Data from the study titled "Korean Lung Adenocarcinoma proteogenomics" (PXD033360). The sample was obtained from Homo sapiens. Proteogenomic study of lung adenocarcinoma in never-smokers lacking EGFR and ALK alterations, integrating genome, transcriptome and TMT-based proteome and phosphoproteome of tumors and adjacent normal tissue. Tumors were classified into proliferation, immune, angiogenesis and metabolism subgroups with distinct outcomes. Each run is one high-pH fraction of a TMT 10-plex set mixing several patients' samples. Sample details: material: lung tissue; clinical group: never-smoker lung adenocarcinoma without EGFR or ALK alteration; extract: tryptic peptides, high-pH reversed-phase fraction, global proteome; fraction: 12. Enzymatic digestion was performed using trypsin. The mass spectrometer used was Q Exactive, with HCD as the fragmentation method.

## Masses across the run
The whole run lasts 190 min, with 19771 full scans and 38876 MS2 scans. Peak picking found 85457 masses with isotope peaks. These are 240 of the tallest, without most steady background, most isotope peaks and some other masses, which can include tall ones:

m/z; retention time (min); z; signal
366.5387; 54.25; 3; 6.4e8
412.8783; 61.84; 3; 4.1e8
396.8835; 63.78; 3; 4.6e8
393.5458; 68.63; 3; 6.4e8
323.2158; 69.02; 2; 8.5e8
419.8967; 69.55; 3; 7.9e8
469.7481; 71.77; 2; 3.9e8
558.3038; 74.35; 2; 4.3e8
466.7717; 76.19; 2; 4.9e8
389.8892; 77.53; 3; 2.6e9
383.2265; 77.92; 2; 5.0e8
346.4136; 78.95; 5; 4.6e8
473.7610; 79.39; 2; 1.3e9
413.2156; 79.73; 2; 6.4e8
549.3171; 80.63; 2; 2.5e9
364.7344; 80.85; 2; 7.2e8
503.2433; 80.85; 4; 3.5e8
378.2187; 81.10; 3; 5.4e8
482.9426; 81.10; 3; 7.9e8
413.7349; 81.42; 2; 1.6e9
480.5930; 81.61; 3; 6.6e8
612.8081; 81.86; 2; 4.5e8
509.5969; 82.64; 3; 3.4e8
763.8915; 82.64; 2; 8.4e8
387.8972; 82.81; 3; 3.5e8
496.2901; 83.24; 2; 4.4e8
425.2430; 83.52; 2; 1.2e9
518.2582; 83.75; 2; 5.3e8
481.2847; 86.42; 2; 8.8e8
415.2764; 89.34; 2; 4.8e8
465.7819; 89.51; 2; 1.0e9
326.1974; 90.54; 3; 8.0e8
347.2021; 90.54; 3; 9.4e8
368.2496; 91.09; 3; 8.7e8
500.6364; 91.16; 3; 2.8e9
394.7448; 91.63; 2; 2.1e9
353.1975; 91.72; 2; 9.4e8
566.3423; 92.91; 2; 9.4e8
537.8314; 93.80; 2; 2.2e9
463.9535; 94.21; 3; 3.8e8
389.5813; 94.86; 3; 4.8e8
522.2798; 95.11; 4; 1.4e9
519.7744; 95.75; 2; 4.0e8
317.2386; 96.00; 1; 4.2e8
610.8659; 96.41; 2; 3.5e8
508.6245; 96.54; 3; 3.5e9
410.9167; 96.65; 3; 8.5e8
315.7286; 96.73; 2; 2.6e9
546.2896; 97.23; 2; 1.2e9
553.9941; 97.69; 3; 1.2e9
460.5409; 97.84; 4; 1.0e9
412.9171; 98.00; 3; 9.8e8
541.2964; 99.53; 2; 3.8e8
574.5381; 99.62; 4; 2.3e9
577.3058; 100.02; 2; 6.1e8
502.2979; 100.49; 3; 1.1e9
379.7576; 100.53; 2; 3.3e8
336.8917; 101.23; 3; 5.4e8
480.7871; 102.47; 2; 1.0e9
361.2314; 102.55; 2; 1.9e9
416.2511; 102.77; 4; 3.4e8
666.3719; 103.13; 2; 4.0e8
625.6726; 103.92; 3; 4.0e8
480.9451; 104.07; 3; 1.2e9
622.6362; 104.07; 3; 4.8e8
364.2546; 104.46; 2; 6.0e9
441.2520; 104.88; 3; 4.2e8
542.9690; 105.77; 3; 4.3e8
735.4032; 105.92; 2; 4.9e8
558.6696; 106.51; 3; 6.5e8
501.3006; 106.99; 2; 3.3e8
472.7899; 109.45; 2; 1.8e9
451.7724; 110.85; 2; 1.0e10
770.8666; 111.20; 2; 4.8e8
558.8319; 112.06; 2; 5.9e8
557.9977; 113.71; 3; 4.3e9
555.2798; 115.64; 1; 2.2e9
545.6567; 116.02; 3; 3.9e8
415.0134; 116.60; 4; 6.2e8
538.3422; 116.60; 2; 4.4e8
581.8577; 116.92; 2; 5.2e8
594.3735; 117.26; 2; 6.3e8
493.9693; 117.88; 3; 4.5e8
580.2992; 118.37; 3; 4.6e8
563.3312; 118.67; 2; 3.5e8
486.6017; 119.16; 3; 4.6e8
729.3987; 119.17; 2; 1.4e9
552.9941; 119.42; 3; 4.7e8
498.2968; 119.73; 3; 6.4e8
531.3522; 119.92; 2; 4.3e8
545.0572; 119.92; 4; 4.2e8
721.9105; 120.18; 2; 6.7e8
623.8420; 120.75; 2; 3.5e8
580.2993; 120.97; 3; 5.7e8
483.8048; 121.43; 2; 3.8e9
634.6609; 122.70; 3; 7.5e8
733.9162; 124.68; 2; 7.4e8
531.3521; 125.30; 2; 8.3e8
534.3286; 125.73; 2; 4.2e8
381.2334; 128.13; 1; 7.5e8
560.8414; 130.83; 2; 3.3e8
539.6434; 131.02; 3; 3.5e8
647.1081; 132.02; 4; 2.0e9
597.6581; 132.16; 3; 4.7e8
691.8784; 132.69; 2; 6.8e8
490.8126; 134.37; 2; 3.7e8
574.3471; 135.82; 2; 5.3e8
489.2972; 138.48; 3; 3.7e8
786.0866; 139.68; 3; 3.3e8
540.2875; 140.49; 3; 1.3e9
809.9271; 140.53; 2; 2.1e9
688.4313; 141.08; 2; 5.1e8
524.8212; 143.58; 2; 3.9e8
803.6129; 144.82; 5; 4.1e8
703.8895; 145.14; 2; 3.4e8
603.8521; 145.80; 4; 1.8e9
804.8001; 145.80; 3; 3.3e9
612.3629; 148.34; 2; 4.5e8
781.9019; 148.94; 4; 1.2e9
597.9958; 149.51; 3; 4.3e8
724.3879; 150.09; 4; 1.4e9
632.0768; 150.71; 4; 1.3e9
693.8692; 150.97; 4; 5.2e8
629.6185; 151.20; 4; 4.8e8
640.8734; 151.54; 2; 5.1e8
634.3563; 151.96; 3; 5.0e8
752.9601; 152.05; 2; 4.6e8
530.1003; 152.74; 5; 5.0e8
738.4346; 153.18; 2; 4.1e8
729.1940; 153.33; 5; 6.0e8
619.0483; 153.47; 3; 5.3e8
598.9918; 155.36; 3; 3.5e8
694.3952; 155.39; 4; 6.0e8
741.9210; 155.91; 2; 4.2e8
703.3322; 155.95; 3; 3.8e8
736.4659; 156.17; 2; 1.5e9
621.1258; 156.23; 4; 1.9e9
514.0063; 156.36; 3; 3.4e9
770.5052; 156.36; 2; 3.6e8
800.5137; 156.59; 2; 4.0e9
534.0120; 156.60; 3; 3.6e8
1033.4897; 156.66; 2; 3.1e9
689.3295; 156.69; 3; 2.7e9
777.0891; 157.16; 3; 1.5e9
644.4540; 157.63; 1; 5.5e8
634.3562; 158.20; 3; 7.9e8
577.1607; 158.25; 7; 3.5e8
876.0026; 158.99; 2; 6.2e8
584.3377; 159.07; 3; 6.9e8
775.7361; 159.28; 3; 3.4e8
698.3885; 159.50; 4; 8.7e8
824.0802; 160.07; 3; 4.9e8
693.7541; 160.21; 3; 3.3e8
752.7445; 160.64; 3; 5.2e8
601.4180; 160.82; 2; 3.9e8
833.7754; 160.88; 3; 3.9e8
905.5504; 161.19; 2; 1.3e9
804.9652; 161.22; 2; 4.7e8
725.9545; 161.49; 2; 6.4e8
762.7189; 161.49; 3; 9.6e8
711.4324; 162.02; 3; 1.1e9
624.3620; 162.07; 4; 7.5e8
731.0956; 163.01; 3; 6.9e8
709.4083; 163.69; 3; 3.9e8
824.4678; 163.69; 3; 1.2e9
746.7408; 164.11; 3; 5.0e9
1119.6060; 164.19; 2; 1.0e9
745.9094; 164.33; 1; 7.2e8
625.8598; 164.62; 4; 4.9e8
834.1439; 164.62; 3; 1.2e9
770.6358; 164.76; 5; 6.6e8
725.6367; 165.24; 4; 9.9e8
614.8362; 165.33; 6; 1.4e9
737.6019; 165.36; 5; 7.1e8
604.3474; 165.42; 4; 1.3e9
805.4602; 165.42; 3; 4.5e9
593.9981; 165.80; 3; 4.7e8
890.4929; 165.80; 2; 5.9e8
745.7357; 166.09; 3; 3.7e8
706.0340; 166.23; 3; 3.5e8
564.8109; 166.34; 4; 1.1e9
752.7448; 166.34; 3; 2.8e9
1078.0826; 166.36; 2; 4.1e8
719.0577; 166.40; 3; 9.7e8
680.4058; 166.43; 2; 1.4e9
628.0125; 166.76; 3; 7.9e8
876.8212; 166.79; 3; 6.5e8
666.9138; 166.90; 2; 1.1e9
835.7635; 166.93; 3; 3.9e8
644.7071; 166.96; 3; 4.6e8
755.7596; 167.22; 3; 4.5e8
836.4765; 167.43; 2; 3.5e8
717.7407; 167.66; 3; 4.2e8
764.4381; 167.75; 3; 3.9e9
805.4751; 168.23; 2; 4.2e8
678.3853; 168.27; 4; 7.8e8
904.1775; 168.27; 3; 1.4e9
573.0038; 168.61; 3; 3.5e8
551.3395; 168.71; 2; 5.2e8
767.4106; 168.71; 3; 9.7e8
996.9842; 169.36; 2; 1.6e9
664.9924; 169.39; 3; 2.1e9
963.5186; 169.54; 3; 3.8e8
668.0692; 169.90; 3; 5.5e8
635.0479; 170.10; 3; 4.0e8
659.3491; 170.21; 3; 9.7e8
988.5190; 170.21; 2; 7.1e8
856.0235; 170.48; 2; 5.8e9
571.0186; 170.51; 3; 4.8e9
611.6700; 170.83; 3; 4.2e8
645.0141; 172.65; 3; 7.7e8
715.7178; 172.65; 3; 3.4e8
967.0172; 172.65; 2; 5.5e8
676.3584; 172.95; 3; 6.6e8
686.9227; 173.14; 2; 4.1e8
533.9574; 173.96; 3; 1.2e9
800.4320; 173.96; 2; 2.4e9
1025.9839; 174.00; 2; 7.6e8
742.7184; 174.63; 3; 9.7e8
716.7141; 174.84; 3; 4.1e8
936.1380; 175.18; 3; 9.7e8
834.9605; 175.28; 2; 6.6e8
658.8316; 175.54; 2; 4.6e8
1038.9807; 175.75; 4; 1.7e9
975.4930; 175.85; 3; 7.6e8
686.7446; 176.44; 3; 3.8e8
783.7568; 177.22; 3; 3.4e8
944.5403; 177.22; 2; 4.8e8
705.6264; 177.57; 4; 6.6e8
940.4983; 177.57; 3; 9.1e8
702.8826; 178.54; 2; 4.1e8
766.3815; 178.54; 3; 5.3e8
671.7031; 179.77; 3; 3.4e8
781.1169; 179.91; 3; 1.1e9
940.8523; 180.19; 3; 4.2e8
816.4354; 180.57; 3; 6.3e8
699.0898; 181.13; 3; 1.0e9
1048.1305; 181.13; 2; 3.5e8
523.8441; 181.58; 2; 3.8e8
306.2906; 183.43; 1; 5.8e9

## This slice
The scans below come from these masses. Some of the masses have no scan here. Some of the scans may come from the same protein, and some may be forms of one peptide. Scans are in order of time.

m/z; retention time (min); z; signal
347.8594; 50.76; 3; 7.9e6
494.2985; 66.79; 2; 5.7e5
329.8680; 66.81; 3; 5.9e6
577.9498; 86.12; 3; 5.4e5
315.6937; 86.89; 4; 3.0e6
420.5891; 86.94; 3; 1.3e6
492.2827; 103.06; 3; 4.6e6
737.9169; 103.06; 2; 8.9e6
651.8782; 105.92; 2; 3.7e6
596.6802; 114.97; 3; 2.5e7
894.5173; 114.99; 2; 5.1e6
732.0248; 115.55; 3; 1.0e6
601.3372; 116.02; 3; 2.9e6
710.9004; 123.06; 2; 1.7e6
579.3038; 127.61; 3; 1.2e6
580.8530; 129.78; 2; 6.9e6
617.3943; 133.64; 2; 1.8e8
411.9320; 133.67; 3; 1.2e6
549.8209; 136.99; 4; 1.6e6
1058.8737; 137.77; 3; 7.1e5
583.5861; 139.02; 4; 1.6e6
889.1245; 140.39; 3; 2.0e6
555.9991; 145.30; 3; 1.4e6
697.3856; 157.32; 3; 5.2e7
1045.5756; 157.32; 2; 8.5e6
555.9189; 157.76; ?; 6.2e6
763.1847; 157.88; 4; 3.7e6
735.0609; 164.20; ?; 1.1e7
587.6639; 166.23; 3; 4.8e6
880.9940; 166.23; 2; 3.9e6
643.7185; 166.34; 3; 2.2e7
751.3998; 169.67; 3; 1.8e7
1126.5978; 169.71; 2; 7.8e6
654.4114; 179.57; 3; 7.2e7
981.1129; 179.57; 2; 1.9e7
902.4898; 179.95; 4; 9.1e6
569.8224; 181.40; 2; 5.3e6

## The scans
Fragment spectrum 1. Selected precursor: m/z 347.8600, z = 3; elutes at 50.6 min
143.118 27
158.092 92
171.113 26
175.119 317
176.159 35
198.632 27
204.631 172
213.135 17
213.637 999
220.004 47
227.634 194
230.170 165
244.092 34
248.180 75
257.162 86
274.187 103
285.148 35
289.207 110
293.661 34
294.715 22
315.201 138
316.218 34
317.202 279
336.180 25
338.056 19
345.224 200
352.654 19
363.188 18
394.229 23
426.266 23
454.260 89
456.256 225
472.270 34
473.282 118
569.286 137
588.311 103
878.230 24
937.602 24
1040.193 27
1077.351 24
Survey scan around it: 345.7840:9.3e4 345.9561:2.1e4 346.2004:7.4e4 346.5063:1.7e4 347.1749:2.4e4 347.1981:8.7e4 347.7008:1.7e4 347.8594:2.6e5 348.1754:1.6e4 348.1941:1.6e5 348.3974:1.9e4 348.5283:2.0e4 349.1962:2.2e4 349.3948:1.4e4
Ranking:
#1 [TMT6plex]-SHDQAVR (99%)
Interpreted peaks: y1 at 175.119, b1 at 317.202, y4-NH3 at 456.256, y3 at 345.224, b2^2 at 227.634, cleaved tag at 230.170, b3 at 569.286, y4 at 473.282, a1 at 289.207, y5 at 588.311, y2 at 274.187, y1-NH3 at 158.092, b2 at 454.260, y2-NH3 at 257.162, b3^2 at 285.148, internal-DQ at 244.092, internal-AV-CO at 143.118, internal-AV at 171.113, a2 at 426.266, y6^2 at 363.188

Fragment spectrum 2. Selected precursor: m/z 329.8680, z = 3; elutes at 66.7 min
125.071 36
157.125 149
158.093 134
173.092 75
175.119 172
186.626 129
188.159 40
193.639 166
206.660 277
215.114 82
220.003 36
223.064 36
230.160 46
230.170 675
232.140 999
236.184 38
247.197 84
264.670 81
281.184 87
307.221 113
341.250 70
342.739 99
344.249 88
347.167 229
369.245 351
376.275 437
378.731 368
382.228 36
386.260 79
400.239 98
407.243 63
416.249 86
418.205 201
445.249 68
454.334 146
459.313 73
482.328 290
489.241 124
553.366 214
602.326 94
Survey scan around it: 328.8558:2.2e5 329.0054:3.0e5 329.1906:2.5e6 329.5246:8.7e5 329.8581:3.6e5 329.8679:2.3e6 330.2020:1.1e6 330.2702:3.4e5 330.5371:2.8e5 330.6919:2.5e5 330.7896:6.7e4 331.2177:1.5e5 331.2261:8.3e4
Ranking:
#1 [TMT6plex]-RLAADGR (99%)
Interpreted peaks: y2 at 232.140, cleaved tag at 230.170, b5^2 at 378.731, b2-NH3 at 482.328, y3 at 347.167, b3-NH3 at 553.366, y4 at 418.205, y1 at 175.119, b1^2 at 193.639, y1-NH3 at 158.093, y5 at 489.241, y6 at 602.326, y2-NH3 at 215.114, b6^2 at 407.243

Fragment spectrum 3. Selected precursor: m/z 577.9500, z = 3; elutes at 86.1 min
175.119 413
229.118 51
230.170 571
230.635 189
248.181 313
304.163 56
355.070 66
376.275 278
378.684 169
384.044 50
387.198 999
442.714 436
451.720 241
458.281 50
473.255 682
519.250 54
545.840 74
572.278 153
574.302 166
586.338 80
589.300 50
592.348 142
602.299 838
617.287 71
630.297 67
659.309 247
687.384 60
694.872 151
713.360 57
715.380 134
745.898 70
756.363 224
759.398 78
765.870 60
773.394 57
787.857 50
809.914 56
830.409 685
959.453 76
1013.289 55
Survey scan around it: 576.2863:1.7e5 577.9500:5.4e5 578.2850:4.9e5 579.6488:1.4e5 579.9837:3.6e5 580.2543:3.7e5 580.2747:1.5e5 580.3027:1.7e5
Ranking:
#1 [TMT6plex]-AGDEIDEPSERER (99%)
Interpreted peaks: y6^2 at 387.198, b4 at 602.299, b6 at 830.409, b3 at 473.255, cleaved tag at 230.170, y7-H2O^2 at 442.714, y1 at 175.119, y5-NH3 at 659.309, y7^2 at 451.720, y6-NH3 at 756.363, y3^2 at 230.635, y6-NH3^2 at 378.684, a4 at 574.302, parent-NH3^3 at 572.278, b5 at 715.380, b7 at 959.453, y10^2 at 630.297, a5 at 687.384, y6 at 773.394, y2 at 304.163, internal-ID at 229.118, y4 at 589.300

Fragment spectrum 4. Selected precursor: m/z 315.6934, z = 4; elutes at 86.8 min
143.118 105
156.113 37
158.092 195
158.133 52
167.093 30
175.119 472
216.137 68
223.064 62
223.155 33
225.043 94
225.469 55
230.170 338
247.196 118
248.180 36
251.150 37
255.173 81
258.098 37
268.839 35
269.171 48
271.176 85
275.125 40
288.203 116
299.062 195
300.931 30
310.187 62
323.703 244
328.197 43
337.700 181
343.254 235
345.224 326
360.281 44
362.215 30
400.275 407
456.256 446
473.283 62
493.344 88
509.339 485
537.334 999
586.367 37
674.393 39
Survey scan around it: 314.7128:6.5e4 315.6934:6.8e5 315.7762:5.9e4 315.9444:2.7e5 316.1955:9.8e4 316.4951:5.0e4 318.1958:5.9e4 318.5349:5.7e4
Ranking:
#1 [TMT6plex]-LGHHLQGLR (99%)
Interpreted peaks: b3 at 537.334, a3 at 509.339, y1 at 175.119, y4-NH3 at 456.256, b2 at 400.275, cleaved tag at 230.170, y3 at 345.224, b1 at 343.254, y1-NH3 at 158.092, b4^2 at 337.700, y2 at 288.203, y2-NH3 at 271.176, y4 at 473.283, b4^3 at 225.469, b3^2 at 269.171, y3-NH3 at 328.197, internal-HH at 275.125, b4 at 674.393, internal-HL at 251.150, y5 at 586.367, internal-HL-CO at 223.155, y6^2 at 362.215

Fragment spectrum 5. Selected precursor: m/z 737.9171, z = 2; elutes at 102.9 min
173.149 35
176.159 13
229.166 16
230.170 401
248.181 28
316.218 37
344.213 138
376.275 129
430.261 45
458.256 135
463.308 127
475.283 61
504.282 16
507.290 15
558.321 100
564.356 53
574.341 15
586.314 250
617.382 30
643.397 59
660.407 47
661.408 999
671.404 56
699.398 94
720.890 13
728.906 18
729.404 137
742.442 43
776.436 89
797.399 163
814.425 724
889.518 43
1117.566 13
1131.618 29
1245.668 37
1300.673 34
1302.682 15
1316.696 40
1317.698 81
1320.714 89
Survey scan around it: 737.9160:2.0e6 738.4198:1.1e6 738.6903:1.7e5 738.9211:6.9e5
Ranking:
#1 [TMT6plex]-NNQLDPTSK[TMT6plex] (99%)
Interpreted peaks: y4 at 661.408, b5 at 814.425, cleaved tag at 230.170, b3 at 586.314, b5-NH3 at 797.399, b1 at 344.213, parent-NH3^2 at 729.404, b2 at 458.256, y1 at 376.275, y2 at 463.308, a3 at 558.321, b4 at 699.398, y5 at 776.436, y4-H2O at 643.397, a4 at 671.404, y3 at 564.356, a2 at 430.261, y6 at 889.518, a1 at 316.218, y8 at 1131.618, parent-H2O^2 at 728.906

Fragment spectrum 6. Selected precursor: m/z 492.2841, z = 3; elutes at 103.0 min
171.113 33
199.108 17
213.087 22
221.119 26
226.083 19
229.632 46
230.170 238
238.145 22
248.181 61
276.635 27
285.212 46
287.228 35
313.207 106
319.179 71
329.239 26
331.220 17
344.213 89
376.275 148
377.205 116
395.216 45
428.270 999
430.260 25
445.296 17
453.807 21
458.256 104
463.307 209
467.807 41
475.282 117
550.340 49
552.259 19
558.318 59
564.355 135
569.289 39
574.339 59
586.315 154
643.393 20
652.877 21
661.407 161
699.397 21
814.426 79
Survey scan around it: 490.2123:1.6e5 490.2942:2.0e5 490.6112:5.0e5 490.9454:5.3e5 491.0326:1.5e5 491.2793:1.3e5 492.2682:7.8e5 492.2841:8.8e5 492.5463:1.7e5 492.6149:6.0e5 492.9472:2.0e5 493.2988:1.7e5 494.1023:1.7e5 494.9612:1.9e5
Same neutral mass as scan 5, at another charge and at about the same time. Shared peaks include scan 5's b2, b3, b4, b5, y1, y2, y3 and y4.
Ranking:
#1 [TMT6plex]-NNQLDPTSK[TMT6plex] (90%)
Interpreted peaks: cleaved tag at 230.170, y2 at 463.307, y4 at 661.407, b3 at 586.315, y1 at 376.275, y3 at 564.355, b2 at 458.256, b1 at 344.213, b5 at 814.426, a3 at 558.318, b3-NH3 at 569.289, a2 at 430.260, b4 at 699.397, y4-H2O at 643.393, y2-H2O at 445.296

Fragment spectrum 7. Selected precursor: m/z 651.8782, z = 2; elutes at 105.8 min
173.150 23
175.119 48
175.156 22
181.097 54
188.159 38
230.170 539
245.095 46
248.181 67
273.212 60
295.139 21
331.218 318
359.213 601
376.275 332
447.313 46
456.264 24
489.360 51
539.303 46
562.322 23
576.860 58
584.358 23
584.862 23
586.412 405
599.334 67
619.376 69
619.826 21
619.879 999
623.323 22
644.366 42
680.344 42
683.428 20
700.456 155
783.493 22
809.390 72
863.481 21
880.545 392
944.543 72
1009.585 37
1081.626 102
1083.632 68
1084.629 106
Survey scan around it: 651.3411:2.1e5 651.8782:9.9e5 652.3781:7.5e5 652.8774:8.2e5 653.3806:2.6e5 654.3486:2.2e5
Ranking:
#1 [TMT6plex]-EPM[Oxidation]NPIK[TMT6plex] (99%)
Interpreted peaks: parent-CH4SO^2 at 619.879, b1 at 359.213, cleaved tag at 230.170, y3 at 586.412, y6-CH4SO at 880.545, y1 at 376.275, a1 at 331.218, y4 at 700.456, y6 at 944.543, y2 at 489.360, b3-CH4SO at 539.303, b2 at 456.264, y5-CH4SO at 783.493, b6-CH4SO at 863.481, y4-NH3 at 683.428

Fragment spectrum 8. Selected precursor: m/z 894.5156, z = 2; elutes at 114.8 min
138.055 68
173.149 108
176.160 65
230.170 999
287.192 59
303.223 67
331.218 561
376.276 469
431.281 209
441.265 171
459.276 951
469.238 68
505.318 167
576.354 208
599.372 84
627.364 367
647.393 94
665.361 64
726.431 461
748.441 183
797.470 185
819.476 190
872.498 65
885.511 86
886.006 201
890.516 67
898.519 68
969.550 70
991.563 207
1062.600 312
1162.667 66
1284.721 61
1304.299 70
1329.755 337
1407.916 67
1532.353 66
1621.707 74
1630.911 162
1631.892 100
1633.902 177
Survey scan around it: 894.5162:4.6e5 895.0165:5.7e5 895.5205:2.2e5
Ranking:
#1 [TMT6plex]-TQPAVATAATAAEK[TMT6plex] (99%)
Interpreted peaks: cleaved tag at 230.170, b2 at 459.276, b1 at 331.218, y1 at 376.276, b5 at 726.431, b4 at 627.364, y12 at 1329.755, y9 at 1062.600, a2 at 431.281, y3 at 576.354, y8 at 991.563, parent-NH3^2 at 886.006, y6 at 819.476, b6 at 797.470, y5 at 748.441, b2-H2O at 441.265, y2 at 505.318, y4 at 647.393, parent-H2O^2 at 885.511, a4 at 599.372, b8 at 969.550, b7 at 898.519, y7 at 890.516, a1 at 303.223, y7-H2O at 872.498

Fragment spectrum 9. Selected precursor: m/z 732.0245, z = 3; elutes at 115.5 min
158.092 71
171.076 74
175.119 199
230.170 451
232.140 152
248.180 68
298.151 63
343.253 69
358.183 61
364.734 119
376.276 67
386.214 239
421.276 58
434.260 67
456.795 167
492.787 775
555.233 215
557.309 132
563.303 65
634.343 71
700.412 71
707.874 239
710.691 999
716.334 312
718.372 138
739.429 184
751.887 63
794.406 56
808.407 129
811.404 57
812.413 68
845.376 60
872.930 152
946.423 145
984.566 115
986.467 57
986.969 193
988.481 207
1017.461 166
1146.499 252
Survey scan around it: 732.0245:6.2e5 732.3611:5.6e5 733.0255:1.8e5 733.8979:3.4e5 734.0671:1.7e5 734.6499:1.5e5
Ranking:
#1 [TMT6plex]-LQRELDEATESNEAM[Oxidation]GR (99%)
Interpreted peaks: parent-CH4SO^3 at 710.691, b6^2 at 492.787, cleaved tag at 230.170, y7-CH4SO at 716.334, y11-CH4SO at 1146.499, b10^2 at 707.874, y4-CH4SO at 386.214, y1 at 175.119, b4-NH3 at 739.429, y10-CH4SO at 1017.461, y2 at 232.140, b13^2 at 872.930, y9-CH4SO at 946.423, b7^2 at 557.309, b12^2 at 808.407, b6 at 984.566, y1-NH3 at 158.092, b9-H2O^2 at 634.343, b1 at 343.253, y8-CH4SO at 845.376

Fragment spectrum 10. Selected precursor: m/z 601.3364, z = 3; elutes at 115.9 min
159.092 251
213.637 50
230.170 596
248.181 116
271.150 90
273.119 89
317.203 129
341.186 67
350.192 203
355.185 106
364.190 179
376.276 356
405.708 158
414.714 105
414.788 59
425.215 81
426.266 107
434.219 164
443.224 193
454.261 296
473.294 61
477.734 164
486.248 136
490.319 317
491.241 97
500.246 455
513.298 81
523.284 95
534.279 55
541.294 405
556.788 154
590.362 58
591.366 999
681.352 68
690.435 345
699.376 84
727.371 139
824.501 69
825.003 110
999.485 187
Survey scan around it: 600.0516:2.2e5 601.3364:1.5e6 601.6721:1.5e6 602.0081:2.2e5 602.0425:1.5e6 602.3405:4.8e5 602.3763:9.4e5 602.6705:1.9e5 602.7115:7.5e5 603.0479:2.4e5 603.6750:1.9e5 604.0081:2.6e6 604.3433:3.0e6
Ranking:
#1 [TMT6plex]-SHSWTGNLVTNK[TMT6plex] (99%)
Interpreted peaks: y3 at 591.366, cleaved tag at 230.170, b7^2 at 500.246, b3 at 541.294, y1 at 376.276, y4 at 690.435, y2 at 490.319, b2 at 454.261, imm(W) at 159.092, b6^2 at 443.224, b7 at 999.485, b4^2 at 364.190, b6-H2O^2 at 434.219, b5-H2O^2 at 405.708, b8^2 at 556.788, b4 at 727.371, b1 at 317.203, a2 at 426.266, b4-H2O^2 at 355.185, b5^2 at 414.714, b7-H2O^2 at 491.241, b3-H2O at 523.284, b3^2 at 271.150, internal-TGN at 273.119, a4 at 699.376, a3 at 513.298, y2-NH3 at 473.294

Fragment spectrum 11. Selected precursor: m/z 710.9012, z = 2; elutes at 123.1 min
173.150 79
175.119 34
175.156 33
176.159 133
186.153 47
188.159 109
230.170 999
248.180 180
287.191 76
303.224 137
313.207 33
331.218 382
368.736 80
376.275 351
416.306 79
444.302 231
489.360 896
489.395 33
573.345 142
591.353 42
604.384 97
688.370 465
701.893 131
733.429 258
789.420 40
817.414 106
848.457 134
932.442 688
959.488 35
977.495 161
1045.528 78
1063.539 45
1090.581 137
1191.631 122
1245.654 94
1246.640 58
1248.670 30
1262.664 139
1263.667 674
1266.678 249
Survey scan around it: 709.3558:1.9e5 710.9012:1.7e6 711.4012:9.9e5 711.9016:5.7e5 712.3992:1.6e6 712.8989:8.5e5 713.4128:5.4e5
Ranking:
#1 [TMT6plex]-TIEDEDLK[TMT6plex] (99%)
Interpreted peaks: cleaved tag at 230.170, y2 at 489.360, b6 at 932.442, b4 at 688.370, b1 at 331.218, y1 at 376.275, y4 at 733.429, b2 at 444.302, y6 at 977.495, b3 at 573.345, y7 at 1090.581, a1 at 303.224, y5 at 848.457, parent-H2O^2 at 701.893, b5 at 817.414, y3 at 604.384, a2 at 416.306, b7 at 1045.528, a5 at 789.420, y6-H2O at 959.488

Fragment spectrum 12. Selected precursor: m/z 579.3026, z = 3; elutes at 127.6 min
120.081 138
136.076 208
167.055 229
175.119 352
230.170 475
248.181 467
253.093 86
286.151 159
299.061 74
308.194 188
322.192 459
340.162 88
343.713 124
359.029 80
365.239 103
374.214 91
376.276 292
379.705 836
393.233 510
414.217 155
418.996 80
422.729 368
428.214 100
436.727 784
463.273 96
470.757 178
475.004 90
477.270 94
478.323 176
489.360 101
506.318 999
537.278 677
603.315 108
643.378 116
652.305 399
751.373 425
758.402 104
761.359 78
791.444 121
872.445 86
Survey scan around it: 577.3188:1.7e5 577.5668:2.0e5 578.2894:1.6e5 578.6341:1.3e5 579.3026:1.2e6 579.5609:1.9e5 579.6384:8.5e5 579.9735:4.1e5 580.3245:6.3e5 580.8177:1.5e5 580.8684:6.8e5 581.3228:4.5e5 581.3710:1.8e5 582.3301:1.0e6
Ranking:
#1 [TMT6plex]-YLHDNIVDYAQR (99%)
Interpreted peaks: b2 at 506.318, b4^2 at 379.705, b5^2 at 436.727, y4 at 537.278, b1 at 393.233, cleaved tag at 230.170, b3^2 at 322.192, y6 at 751.373, y5 at 652.305, y1 at 175.119, imm(Y) at 136.076, a2 at 478.323, y2-NH3 at 286.151, b3 at 643.378, b4 at 758.402, a1 at 365.239, b5-NH3^2 at 428.214, y3 at 374.214, b5 at 872.445, internal-HD at 253.093

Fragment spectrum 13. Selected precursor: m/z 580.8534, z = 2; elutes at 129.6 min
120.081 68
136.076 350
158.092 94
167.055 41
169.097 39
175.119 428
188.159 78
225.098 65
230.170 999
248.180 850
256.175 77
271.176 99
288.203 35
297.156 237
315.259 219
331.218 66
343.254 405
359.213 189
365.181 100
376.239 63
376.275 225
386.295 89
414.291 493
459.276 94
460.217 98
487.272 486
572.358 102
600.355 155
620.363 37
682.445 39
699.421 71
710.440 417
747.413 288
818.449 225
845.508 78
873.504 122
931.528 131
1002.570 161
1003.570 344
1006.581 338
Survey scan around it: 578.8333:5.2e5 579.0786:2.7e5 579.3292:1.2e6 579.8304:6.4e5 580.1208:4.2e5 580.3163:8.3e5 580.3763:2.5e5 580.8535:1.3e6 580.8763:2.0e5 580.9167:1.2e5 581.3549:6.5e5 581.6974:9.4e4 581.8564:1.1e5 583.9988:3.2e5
Ranking:
#1 [TMT6plex]-LAPAQYIR (98%)
Interpreted peaks: cleaved tag at 230.170, b2 at 414.291, y1 at 175.119, b5 at 710.440, b1 at 343.254, imm(Y) at 136.076, y6 at 747.413, internal-PAQ at 297.156, y7 at 818.449, a1 at 315.259, b6 at 873.504, y2-NH3 at 271.176, internal-PAQY at 460.217, y1-NH3 at 158.092, a2 at 386.295, a6 at 845.508, a5 at 682.445, y2 at 288.203

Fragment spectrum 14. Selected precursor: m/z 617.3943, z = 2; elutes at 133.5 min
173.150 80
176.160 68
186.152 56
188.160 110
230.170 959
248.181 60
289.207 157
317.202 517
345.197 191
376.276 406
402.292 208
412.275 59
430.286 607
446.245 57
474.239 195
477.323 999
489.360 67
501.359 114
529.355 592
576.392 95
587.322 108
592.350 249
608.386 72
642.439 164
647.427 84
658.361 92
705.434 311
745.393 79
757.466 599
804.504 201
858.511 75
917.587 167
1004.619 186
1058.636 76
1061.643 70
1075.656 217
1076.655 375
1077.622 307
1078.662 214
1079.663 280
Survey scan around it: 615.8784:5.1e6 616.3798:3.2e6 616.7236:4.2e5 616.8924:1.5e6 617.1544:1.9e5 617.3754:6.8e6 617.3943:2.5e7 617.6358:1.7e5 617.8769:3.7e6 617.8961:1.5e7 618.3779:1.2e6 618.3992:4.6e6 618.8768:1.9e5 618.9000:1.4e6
Ranking:
#1 [TMT6plex]-SLVLDTK[TMT6plex] (99%)
Interpreted peaks: y2 at 477.323, cleaved tag at 230.170, b2 at 430.286, b5 at 757.466, b3 at 529.355, b1 at 317.202, y1 at 376.276, y4 at 705.434, y3 at 592.350, a2 at 402.292, y5 at 804.504, y6 at 917.587, b4 at 642.439, a1 at 289.207, a3 at 501.359, b6 at 858.511, parent-H2O^2 at 608.386, b2-H2O at 412.275
Likely also present: [TMT6plex]-DELASLK[TMT6plex] [z=2] - b2 at 474.239, y2 at 489.360, y3 at 576.392, b3 at 587.322, y4 at 647.427, b4 at 658.361, b5 at 745.393

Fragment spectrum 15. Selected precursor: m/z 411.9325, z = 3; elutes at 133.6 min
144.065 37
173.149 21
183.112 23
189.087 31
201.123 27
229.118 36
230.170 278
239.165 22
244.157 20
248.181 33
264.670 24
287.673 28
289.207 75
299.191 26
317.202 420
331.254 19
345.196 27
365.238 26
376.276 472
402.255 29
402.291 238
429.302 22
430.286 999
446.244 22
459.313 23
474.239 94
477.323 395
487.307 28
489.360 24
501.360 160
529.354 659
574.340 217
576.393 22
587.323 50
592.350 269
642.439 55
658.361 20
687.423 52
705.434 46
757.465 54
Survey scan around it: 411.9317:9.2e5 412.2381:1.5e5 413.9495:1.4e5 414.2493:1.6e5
The same neutral mass as scan 14, in a different charge state and at about the same time. Shared peaks include scan 14's b2, b3, b4, b5, y1, y2, y3 and y4.
Ranking:
#1 [TMT6plex]-SLVLDTK[TMT6plex] (99%)
Interpreted peaks: b2 at 430.286, b3 at 529.354, y1 at 376.276, b1 at 317.202, y2 at 477.323, cleaved tag at 230.170, y3 at 592.350, a2 at 402.291, y3-H2O at 574.340, a3 at 501.360, a1 at 289.207, b4 at 642.439, b5 at 757.465, y4-H2O at 687.423, y4 at 705.434, internal-LD at 229.118, y3-H2O^2 at 287.673, internal-LD-CO at 201.123, y2-H2O at 459.313, y2^2 at 239.165

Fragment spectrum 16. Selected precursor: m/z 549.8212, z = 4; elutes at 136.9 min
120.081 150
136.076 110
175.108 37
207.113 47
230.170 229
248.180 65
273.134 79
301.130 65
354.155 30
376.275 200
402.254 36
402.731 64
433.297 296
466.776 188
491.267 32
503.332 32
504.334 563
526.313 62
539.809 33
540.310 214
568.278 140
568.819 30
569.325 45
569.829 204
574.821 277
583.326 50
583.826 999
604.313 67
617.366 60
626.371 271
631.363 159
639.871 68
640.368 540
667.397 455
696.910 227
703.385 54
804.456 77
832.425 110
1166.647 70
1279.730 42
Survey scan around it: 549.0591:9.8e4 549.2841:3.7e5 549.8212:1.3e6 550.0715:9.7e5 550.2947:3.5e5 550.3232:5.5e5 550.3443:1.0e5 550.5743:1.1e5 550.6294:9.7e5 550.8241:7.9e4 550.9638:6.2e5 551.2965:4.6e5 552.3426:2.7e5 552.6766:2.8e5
Ranking:
#1 [TMT6plex]-DK[TMT6plex]TEFSIIHYAGK[TMT6plex] (99%)
Interpreted peaks: b6^2 at 583.826, y3 at 504.334, b7^2 at 640.368, y4 at 667.397, y2 at 433.297, b6-H2O^2 at 574.821, cleaved tag at 230.170, b8^2 at 696.910, b5^2 at 540.310, y1 at 376.275, b4^2 at 466.776, b7-H2O^2 at 631.363, imm(F) at 120.081, imm(Y) at 136.076, internal-HY-CO at 273.134, y5 at 804.456, b6 at 1166.647, internal-HY at 301.130, y5^2 at 402.731, b7 at 1279.730, b3^2 at 402.254

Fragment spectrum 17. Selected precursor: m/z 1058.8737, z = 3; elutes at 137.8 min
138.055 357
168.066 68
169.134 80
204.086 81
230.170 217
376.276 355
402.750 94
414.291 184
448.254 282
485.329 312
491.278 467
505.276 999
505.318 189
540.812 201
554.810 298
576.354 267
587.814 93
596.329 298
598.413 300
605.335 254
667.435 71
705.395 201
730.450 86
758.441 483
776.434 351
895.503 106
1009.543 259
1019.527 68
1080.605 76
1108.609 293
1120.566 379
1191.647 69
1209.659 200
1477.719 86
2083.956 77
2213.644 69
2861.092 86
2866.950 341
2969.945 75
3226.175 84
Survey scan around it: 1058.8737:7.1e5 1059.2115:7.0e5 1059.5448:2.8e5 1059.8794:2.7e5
Ranking:
#1 [TMT6plex]-AIALC[Carbamidomethyl]HNVTPVYESNGVTDQAEAEK[TMT6plex] (99%)
Interpreted peaks: b7^2 at 505.276, b5 at 758.441, y8 at 1120.566, y1 at 376.276, y5 at 776.434, b3 at 485.329, b4 at 598.413, b8^2 at 554.810, b9-H2O^2 at 596.329, b8 at 1108.609, b6^2 at 448.254, y3 at 576.354, b7 at 1009.543, b9^2 at 605.335, cleaved tag at 230.170, y4 at 705.395, b9 at 1209.659, y2 at 505.318, b2 at 414.291, b6 at 895.503, a5 at 730.450, y12 at 1477.719, b9-H2O at 1191.647, y7 at 1019.527

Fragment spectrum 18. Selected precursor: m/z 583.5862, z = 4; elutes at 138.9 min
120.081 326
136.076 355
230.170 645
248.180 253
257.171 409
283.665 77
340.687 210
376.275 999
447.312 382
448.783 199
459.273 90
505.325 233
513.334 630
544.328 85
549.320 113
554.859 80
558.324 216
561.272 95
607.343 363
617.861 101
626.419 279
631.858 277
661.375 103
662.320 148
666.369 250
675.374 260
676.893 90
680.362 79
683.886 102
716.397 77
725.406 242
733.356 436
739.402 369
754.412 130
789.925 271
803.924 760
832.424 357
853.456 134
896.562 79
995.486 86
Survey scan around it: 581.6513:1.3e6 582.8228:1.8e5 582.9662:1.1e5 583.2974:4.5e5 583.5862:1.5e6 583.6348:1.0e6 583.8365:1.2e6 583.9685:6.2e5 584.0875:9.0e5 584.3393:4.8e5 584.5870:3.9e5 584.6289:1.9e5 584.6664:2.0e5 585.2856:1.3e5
Ranking:
#1 [TMT6plex]-YTRPGLPTFSQEVLHK[TMT6plex] (99%)
Interpreted peaks: y1 at 376.275, b12^2 at 803.924, cleaved tag at 230.170, y2 at 513.334, y2^2 at 257.171, b11^2 at 739.402, imm(Y) at 136.076, imm(F) at 120.081, y3 at 626.419, b9^2 at 631.858, b10^2 at 675.374, b10-H2O^2 at 666.369, b8^2 at 558.324, b13^2 at 853.456, b8-H2O^2 at 549.320, b6^2 at 459.273

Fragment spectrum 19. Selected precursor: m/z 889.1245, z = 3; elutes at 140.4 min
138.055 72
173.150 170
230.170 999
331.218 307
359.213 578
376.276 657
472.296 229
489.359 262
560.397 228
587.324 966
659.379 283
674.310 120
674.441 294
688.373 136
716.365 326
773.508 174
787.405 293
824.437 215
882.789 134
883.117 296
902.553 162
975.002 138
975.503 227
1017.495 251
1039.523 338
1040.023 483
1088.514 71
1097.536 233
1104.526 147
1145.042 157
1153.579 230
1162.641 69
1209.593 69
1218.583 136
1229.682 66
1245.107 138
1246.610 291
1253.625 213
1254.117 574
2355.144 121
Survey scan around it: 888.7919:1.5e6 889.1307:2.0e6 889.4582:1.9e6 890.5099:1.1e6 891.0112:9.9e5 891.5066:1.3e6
Ranking:
#1 [TMT6plex]-ELDEATESNEAMGREVNALK[TMT6plex] selected as M+1 (99%)
Interpreted peaks: cleaved tag at 230.170, b3 at 587.324, y1 at 376.276, b1 at 359.213, y17^2 iso1 at 1040.023, y17^2 at 1039.523, b4 at 716.365, a1 at 331.218, parent-NH3^3 at 883.117, y4 at 674.441, b5 at 787.405, y10^2 at 659.379, y2 at 489.359, b7 at 1017.495, y19^2 at 1153.579, b2 at 472.296, y3 at 560.397, y16^2 iso1 at 975.503, y13^2 at 824.437, y5 at 773.508, y6 at 902.553, b19^2 at 1145.042, b8 at 1104.526, y16^2 at 975.002, a4 at 688.373, parent-H2O^3 at 882.789, b18^2 at 1088.514, y9-NH3 at 1229.682

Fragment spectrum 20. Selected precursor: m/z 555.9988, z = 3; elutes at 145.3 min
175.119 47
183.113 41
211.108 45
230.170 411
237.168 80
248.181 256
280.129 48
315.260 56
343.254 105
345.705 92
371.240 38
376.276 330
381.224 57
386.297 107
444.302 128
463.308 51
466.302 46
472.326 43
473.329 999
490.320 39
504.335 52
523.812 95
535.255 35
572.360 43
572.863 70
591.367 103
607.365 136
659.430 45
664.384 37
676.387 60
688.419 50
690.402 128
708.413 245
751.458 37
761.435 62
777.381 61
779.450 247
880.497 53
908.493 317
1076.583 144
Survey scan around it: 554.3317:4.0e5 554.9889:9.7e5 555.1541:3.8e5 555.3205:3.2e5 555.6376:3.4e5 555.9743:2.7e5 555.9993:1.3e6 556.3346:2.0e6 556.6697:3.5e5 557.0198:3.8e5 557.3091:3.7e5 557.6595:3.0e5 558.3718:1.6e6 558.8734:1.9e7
Ranking:
#1 [TMT6plex]-LTYTAEVSVPK[TMT6plex] (99%)
Interpreted peaks: y2 at 473.329, cleaved tag at 230.170, y1 at 376.276, b6 at 908.493, b5 at 779.450, b4 at 708.413, b8-H2O at 1076.583, b3 at 607.365, b4-H2O at 690.402, b2 at 444.302, b1 at 343.254, y2^2 at 237.168, b5-H2O at 761.435, a1 at 315.260, a6 at 880.497, y4 at 659.430, y5-NH3^2 at 371.240, a5 at 751.458

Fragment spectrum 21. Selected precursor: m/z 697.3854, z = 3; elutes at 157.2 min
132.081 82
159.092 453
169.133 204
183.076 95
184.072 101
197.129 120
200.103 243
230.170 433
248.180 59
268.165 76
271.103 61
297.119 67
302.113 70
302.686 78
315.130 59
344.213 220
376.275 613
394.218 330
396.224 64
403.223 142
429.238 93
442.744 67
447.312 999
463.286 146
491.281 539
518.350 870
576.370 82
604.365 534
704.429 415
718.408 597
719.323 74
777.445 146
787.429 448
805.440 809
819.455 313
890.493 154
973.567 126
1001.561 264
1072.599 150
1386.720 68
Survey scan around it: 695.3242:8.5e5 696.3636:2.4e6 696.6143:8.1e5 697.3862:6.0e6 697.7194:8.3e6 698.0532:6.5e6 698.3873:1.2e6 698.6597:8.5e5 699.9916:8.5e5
Ranking:
#1 [TMT6plex]-NFINSPVAQADWAAK[TMT6plex] (99%)
Interpreted peaks: y2 at 447.312, y3 at 518.350, b5 at 805.440, y1 at 376.275, b4 at 718.408, b2 at 491.281, b3 at 604.365, imm(W) at 159.092, b5-H2O at 787.429, cleaved tag at 230.170, y4 at 704.429, y5 at 819.455, b7 at 1001.561, internal-AQ at 200.103, b1 at 344.213, internal-PV-CO at 169.133, y6 at 890.493, b8 at 1072.599, a2 at 463.286, a5 at 777.445, a7 at 973.567, internal-PV at 197.129, a3 at 576.370, internal-PVA at 268.165, internal-DW at 302.113, b11 at 1386.720, internal-PVAQ at 396.224, internal-QAD at 315.130

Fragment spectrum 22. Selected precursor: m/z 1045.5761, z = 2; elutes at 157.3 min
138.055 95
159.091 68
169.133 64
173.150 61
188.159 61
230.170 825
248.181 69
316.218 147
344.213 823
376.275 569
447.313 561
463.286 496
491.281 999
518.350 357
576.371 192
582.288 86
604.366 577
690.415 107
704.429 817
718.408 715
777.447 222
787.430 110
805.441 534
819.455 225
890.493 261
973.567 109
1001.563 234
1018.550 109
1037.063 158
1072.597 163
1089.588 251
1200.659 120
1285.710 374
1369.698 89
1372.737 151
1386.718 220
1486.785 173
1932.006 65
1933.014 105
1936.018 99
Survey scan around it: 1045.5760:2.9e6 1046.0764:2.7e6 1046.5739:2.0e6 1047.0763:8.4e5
Same neutral mass as scan 21, at another charge and at about the same time. The peaks in common include that scan's b8, b11, y1, y2, y3, y4, y5 and y6.
Ranking:
#1 [TMT6plex]-NFINSPVAQADWAAK[TMT6plex] (99%)
Interpreted peaks: b2 at 491.281, cleaved tag at 230.170, b1 at 344.213, y4 at 704.429, b4 at 718.408, b3 at 604.366, y1 at 376.275, y2 at 447.313, b5 at 805.441, a2 at 463.286, y10 at 1285.710, y3 at 518.350, y6 at 890.493, y8 at 1089.588, b7 at 1001.563, y5 at 819.455, a5 at 777.447, b11 at 1386.718, a3 at 576.371, y12 at 1486.785, b8 at 1072.597, parent-NH3^2 at 1037.063, y11 at 1372.737, a1 at 316.218, b9 at 1200.659, b5-H2O at 787.430, y7 at 1018.550, a7 at 973.567, a4 at 690.415, b11-NH3 at 1369.698, internal-PVAQAD at 582.288, imm(W) at 159.091

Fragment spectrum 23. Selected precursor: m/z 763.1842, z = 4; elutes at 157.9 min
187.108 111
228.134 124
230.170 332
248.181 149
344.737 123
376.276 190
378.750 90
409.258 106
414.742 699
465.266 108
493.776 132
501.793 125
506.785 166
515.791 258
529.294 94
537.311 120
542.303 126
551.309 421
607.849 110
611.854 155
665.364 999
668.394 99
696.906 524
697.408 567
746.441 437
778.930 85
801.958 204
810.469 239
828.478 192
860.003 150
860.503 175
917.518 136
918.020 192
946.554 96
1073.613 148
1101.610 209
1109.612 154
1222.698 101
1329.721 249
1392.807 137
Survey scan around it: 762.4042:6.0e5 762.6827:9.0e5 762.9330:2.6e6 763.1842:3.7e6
Ranking:
#1 [TMT6plex]-RVVEDTTAIDVQVGLLYEEGVRK[TMT6plex] selected as M+2 (99%)
Interpreted peaks: b10^2 at 665.364, b5^2 at 414.742, y10^2 iso1 at 697.408, y10^2 at 696.906, y11^2 at 746.441, b8^2 at 551.309, cleaved tag at 230.170, b7^2 at 515.791, b10 at 1329.721, y12^2 at 810.469, b8 at 1101.610, y12-NH3^2 at 801.958, b5 at 828.478, y14^2 iso1 at 918.020, y1 at 376.276, y13^2 iso1 at 860.503, b7-H2O^2 at 506.785, y8^2 at 611.854, y7 at 1109.612, y13^2 at 860.003, a8 at 1073.613, y10 at 1392.807, y14^2 at 917.518, b8-H2O^2 at 542.303, internal-VQ at 228.134, y4^2 at 344.737, b9^2 at 607.849, b6^2 at 465.266, y5^2 at 409.258, y8 at 1222.698, y9^2 at 668.394, y6 at 946.554, b12^2 at 778.930

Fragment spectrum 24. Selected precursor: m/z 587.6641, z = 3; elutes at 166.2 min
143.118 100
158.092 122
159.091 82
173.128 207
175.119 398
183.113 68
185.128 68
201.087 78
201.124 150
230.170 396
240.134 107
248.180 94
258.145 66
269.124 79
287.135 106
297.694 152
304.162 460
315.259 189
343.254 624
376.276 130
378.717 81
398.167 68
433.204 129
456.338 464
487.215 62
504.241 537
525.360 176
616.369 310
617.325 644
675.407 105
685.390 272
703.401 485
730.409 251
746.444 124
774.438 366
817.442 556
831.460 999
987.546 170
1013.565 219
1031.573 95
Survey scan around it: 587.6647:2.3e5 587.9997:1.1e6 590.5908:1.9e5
Ranking:
#1 [TMT6plex]-IIC[Carbamidomethyl]SAGLSLLAEER (99%)
Interpreted peaks: b6 at 831.460, y5 at 617.325, b1 at 343.254, y7 at 817.442, y4 at 504.241, b4 at 703.401, b2 at 456.338, y2 at 304.162, y1 at 175.119, cleaved tag at 230.170, b5 at 774.438, b3 at 616.369, b4-H2O at 685.390, y6 at 730.409, b8-H2O at 1013.565, internal-LS-CO at 173.128, a1 at 315.259, y9 at 987.546, internal-LS at 201.124, y3 at 433.204, a5 at 746.444, y1-NH3 at 158.092, internal-GLS-H2O at 240.134, y2-NH3 at 287.135, a4 at 675.407, b8 at 1031.573, internal-AE at 201.087, internal-LS-H2O at 183.113, internal-LA at 185.128, internal-GLS at 258.145, y4-NH3 at 487.215

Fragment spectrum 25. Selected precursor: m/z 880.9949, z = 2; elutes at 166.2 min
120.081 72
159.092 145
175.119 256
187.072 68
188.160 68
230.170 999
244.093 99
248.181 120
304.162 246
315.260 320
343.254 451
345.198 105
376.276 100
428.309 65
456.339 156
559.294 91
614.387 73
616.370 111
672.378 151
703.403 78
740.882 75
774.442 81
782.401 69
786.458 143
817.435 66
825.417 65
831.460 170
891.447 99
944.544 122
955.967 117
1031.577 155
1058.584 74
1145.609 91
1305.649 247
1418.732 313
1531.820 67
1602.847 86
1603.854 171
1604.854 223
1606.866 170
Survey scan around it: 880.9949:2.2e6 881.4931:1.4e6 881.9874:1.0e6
Same neutral mass as scan 24, at another charge and at about the same time. Shared peaks include that scan's b3, b4, b5, b6, b8, y1, y2 and y7.
Ranking:
#1 [TMT6plex]-IIC[Carbamidomethyl]SAGLSLLAEER (99%)
Interpreted peaks: cleaved tag at 230.170, b1 at 343.254, a1 at 315.260, y13 at 1418.732, y1 at 175.119, y12 at 1305.649, y2 at 304.162, b6 at 831.460, b2 at 456.339, b8 at 1031.577, b7 at 944.544, b3 at 616.370, y11 at 1145.609, b5 at 774.442, b4 at 703.403, y10 at 1058.584, y7 at 817.435

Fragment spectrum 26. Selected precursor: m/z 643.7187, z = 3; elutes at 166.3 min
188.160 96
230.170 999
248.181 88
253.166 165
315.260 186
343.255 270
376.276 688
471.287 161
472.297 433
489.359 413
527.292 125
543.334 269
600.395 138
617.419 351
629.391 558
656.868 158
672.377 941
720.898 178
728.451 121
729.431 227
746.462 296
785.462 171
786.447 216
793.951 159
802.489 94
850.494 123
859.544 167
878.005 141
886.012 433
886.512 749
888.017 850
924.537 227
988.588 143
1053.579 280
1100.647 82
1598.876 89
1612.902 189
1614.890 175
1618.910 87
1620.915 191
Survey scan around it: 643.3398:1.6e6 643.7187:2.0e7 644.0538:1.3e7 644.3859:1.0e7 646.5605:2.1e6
Ranking:
#1 [TMT6plex]-LEAELRELEQLK[TMT6plex] (99%)
Interpreted peaks: cleaved tag at 230.170, b4 at 672.377, y1 at 376.276, y8^2 at 629.391, b2 at 472.297, y2 at 489.359, y3 at 617.419, y4 at 746.462, b7-NH3 at 1053.579, b1 at 343.255, b3 at 543.334, b6-NH3 at 924.537, y10^2 at 729.431, a1 at 315.260, b10^2 at 720.898, b5 at 785.462, y5 at 859.544, b6^2 at 471.287, y11^2 at 793.951, b9^2 at 656.868, y6 at 988.588, y3-NH3 at 600.395, b7-NH3^2 at 527.292, y4-H2O at 728.451

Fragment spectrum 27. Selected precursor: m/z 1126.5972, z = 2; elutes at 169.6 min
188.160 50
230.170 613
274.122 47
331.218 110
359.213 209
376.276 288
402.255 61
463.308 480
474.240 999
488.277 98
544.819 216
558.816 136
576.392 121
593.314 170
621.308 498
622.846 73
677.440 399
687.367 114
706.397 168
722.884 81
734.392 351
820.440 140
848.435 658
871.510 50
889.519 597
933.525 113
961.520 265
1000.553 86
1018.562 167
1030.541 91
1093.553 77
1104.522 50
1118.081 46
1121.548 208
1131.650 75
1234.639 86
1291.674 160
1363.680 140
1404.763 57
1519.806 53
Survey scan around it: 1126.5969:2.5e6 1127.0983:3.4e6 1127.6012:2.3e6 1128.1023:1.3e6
Ranking:
#1 [TMT6plex]-EDFLNIC[Carbamidomethyl]IEPDTISK[TMT6plex] (99%)
Interpreted peaks: b2 at 474.240, b5 at 848.435, cleaved tag at 230.170, y6 at 889.519, b3 at 621.308, y2 at 463.308, y4 at 677.440, b4 at 734.392, y1 at 376.276, b6 at 961.520, b1 at 359.213, b7 at 1121.548, a3 at 593.314, a4 at 706.397, y7 at 1018.562, y9 at 1291.674, a5 at 820.440, b9 at 1363.680, y3 at 576.392, a6 at 933.525, a1 at 331.218, b8 at 1234.639, y7-H2O at 1000.553, a7 at 1093.553, y8 at 1131.650, y10 at 1404.763, b7-NH3 at 1104.522, y6-H2O at 871.510, internal-IC[Carbamidomethyl] at 274.122, parent-NH3^2 at 1118.081

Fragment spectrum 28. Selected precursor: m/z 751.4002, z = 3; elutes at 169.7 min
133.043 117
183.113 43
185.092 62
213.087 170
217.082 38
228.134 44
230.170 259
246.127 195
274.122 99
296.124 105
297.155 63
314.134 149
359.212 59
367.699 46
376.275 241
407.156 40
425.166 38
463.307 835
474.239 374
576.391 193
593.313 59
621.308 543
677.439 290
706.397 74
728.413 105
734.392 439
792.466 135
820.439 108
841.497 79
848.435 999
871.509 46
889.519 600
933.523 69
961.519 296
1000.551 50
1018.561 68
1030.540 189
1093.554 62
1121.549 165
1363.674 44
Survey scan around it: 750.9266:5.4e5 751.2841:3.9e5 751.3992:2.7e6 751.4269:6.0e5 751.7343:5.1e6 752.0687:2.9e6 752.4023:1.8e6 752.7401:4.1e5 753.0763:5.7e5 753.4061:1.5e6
The same neutral mass as scan 27, in a different charge state and at about the same time. Recurring here: that scan's b7, b9, y1, y2, y3, y4, y6 and y7.
Ranking:
#1 [TMT6plex]-EDFLNIC[Carbamidomethyl]IEPDTISK[TMT6plex] (99%)
Interpreted peaks: b5 at 848.435, y2 at 463.307, y6 at 889.519, b3 at 621.308, b4 at 734.392, b2 at 474.239, b6 at 961.519, y4 at 677.439, cleaved tag at 230.170, y1 at 376.275, internal-IC[Carbamidomethyl]-CO at 246.127, y3 at 576.391, internal-PD at 213.087, b7 at 1121.549, internal-PDT at 314.134, y5 at 792.466, imm(C(cam)) at 133.043, a5 at 820.439, internal-PDT-H2O at 296.124, internal-IC[Carbamidomethyl] at 274.122, a4 at 706.397, a6 at 933.523, y7 at 1018.561, internal-PD-CO at 185.092, a7 at 1093.554, b1 at 359.212, a3 at 593.313, y7-H2O at 1000.551, y6-H2O at 871.509, internal-LN at 228.134, b9 at 1363.674, internal-DT at 217.082

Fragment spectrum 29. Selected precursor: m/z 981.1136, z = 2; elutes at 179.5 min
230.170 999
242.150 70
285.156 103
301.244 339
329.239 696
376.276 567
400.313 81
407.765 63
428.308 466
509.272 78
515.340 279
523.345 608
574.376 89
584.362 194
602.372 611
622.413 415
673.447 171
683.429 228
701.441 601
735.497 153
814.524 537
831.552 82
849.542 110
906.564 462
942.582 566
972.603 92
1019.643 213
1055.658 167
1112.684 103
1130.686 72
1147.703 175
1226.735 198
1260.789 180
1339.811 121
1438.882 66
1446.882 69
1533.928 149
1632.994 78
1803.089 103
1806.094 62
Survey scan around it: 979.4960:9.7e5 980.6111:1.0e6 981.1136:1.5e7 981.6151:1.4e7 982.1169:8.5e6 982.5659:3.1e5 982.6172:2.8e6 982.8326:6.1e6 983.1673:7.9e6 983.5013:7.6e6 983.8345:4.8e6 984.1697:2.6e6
Ranking:
#1 [TMT6plex]-VVSSVLQLGNIVFK[TMT6plex] (99%)
Interpreted peaks: cleaved tag at 230.170, b1 at 329.239, b4 at 602.372, y2 at 523.345, b5 at 701.441, y1 at 376.276, b7 at 942.582, b6 at 814.524, b2 at 428.308, y6 at 906.564, y3 at 622.413, a1 at 301.244, b3 at 515.340, b5-H2O at 683.429, y7 at 1019.643, b10 at 1226.735, b4-H2O at 584.362, y9 at 1260.789, y8 at 1147.703, a5 at 673.447, b8 at 1055.658, y4 at 735.497, y12 at 1533.928, b11 at 1339.811, y5 at 849.542, internal-LGN at 285.156, b9 at 1112.684, parent-NH3^2 at 972.603, a4 at 574.376, a2 at 400.313, y13 at 1632.994, y8-NH3 at 1130.686, internal-LQ at 242.150, y11 at 1446.882, b12 at 1438.882

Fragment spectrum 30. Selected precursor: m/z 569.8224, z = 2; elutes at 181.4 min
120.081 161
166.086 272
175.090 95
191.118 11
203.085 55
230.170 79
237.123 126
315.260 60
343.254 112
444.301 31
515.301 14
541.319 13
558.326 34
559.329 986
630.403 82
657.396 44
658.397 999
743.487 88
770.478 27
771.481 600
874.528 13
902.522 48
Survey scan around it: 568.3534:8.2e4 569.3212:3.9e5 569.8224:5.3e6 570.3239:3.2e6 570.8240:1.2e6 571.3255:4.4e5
Ranking:
#1 [TMT6plex]-ITDVIMAF (99%)
Interpreted peaks: b4 at 658.397, b3 at 559.329, b5 at 771.481, y1 at 166.086, imm(F) at 120.081, y2 at 237.123, b1 at 343.254, internal-MA-CO at 175.090, a5 at 743.487, a4 at 630.403, cleaved tag at 230.170, a1 at 315.260, internal-MA at 203.085, b6 at 902.522, b2 at 444.301, b3-H2O at 541.319, a6 at 874.528

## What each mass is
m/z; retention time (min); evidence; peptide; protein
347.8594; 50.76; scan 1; [TMT6plex]-SHDQAVR; LTA4H
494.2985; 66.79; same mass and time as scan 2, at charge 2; [TMT6plex]-RLAADGR; SNW1 (or a close relative)
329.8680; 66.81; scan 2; [TMT6plex]-RLAADGR; SNW1 (or a close relative)
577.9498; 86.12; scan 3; [TMT6plex]-AGDEIDEPSERER; ZNF512
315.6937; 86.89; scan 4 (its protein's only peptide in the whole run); [TMT6plex]-LGHHLQGLR; VPS51 (rests on one peptide)
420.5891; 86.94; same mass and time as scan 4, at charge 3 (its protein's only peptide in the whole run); [TMT6plex]-LGHHLQGLR; VPS51 (rests on one peptide)
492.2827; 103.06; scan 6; [TMT6plex]-NNQLDPTSK[TMT6plex]; AGK
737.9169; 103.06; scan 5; [TMT6plex]-NNQLDPTSK[TMT6plex]; AGK
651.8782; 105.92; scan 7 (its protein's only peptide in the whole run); [TMT6plex]-EPM[Oxidation]NPIK[TMT6plex]; PPA2 (rests on one peptide)
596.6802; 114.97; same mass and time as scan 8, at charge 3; [TMT6plex]-TQPAVATAATAAEK[TMT6plex]; MECP2
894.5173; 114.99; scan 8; [TMT6plex]-TQPAVATAATAAEK[TMT6plex]; MECP2
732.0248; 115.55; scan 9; [TMT6plex]-LQRELDEATESNEAM[Oxidation]GR; MYH11
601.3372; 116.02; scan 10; [TMT6plex]-SHSWTGNLVTNK[TMT6plex]; LTA4H
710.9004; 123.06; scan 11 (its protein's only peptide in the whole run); [TMT6plex]-TIEDEDLK[TMT6plex]; PPM1H (rests on one peptide)
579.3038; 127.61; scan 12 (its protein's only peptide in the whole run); [TMT6plex]-YLHDNIVDYAQR; PHYKPL (rests on one peptide)
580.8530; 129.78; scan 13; [TMT6plex]-LAPAQYIR; SNW1
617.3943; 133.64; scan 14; [TMT6plex]-SLVLDTK[TMT6plex]; LTA4H
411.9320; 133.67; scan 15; [TMT6plex]-SLVLDTK[TMT6plex]; LTA4H
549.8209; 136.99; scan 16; [TMT6plex]-DK[TMT6plex]TEFSIIHYAGK[TMT6plex]; MYH11
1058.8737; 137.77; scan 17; [TMT6plex]-AIALC[Carbamidomethyl]HNVTPVYESNGVTDQAEAEK[TMT6plex]; ATP9A
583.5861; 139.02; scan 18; [TMT6plex]-YTRPGLPTFSQEVLHK[TMT6plex]; ZNF512
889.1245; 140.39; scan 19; [TMT6plex]-ELDEATESNEAMGREVNALK[TMT6plex] selected as M+1; MYH11
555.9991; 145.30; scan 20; [TMT6plex]-LTYTAEVSVPK[TMT6plex]; LTA4H
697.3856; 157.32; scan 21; [TMT6plex]-NFINSPVAQADWAAK[TMT6plex]; MYH11
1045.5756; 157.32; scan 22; [TMT6plex]-NFINSPVAQADWAAK[TMT6plex]; MYH11
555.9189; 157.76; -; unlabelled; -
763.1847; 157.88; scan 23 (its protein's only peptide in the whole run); [TMT6plex]-RVVEDTTAIDVQVGLLYEEGVRK[TMT6plex] selected as M+2; VPS51 (rests on one peptide)
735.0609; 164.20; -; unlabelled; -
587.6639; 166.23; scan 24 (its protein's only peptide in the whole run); [TMT6plex]-IIC[Carbamidomethyl]SAGLSLLAEER; NTMT1 (rests on one peptide)
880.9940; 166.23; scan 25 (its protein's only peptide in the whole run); [TMT6plex]-IIC[Carbamidomethyl]SAGLSLLAEER; NTMT1 (rests on one peptide)
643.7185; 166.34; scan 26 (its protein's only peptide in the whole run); [TMT6plex]-LEAELRELEQLK[TMT6plex]; TBC1D2 (rests on one peptide)
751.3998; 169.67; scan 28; [TMT6plex]-EDFLNIC[Carbamidomethyl]IEPDTISK[TMT6plex]; AGK
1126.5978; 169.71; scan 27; [TMT6plex]-EDFLNIC[Carbamidomethyl]IEPDTISK[TMT6plex]; AGK
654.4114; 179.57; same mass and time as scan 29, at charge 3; [TMT6plex]-VVSSVLQLGNIVFK[TMT6plex]; MYH11
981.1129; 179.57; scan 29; [TMT6plex]-VVSSVLQLGNIVFK[TMT6plex]; MYH11
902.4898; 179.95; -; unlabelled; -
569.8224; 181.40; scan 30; [TMT6plex]-ITDVIMAF; MYH11

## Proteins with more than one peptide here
- Scans 1, 10, 14, 15 and 20: 4 peptides of Leukotriene A-4 hydrolase (LTA4H, P09960). These scans cover residues 52-58, 155-165, 299-310 and 581-587 of its 611 residues.
- Scans 2 and 13: 2 peptides of SNW domain-containing protein 1 (SNW1, Q13573). These scans cover residues 171-178 and 267-273 of its 536 residues. 1 of the peptides could also come from a close relative.
- Scans 3 and 18: 2 peptides of Zinc finger protein 512 (ZNF512, Q96ME7). These scans cover residues 228-240 and 380-395 of its 567 residues.
- Scans 4 and 23: 2 peptides of Vacuolar protein sorting-associated protein 51 homolog (VPS51, Q9UID3). These scans cover residues 407-415 and 615-637 of its 782 residues.
- Scans 5, 6, 27 and 28: 2 peptides of Acylglycerol kinase, mitochondrial (AGK, Q53H12). These scans cover residues 319-342 of its 422 residues.
- Scans 9, 16, 19, 21, 22, 29 and 30: 6 peptides of Myosin-11 (MYH11, P35749). These scans cover residues 19-33, 349-362, 571-583, 786-793 and 1903-1925 of its 1972 residues.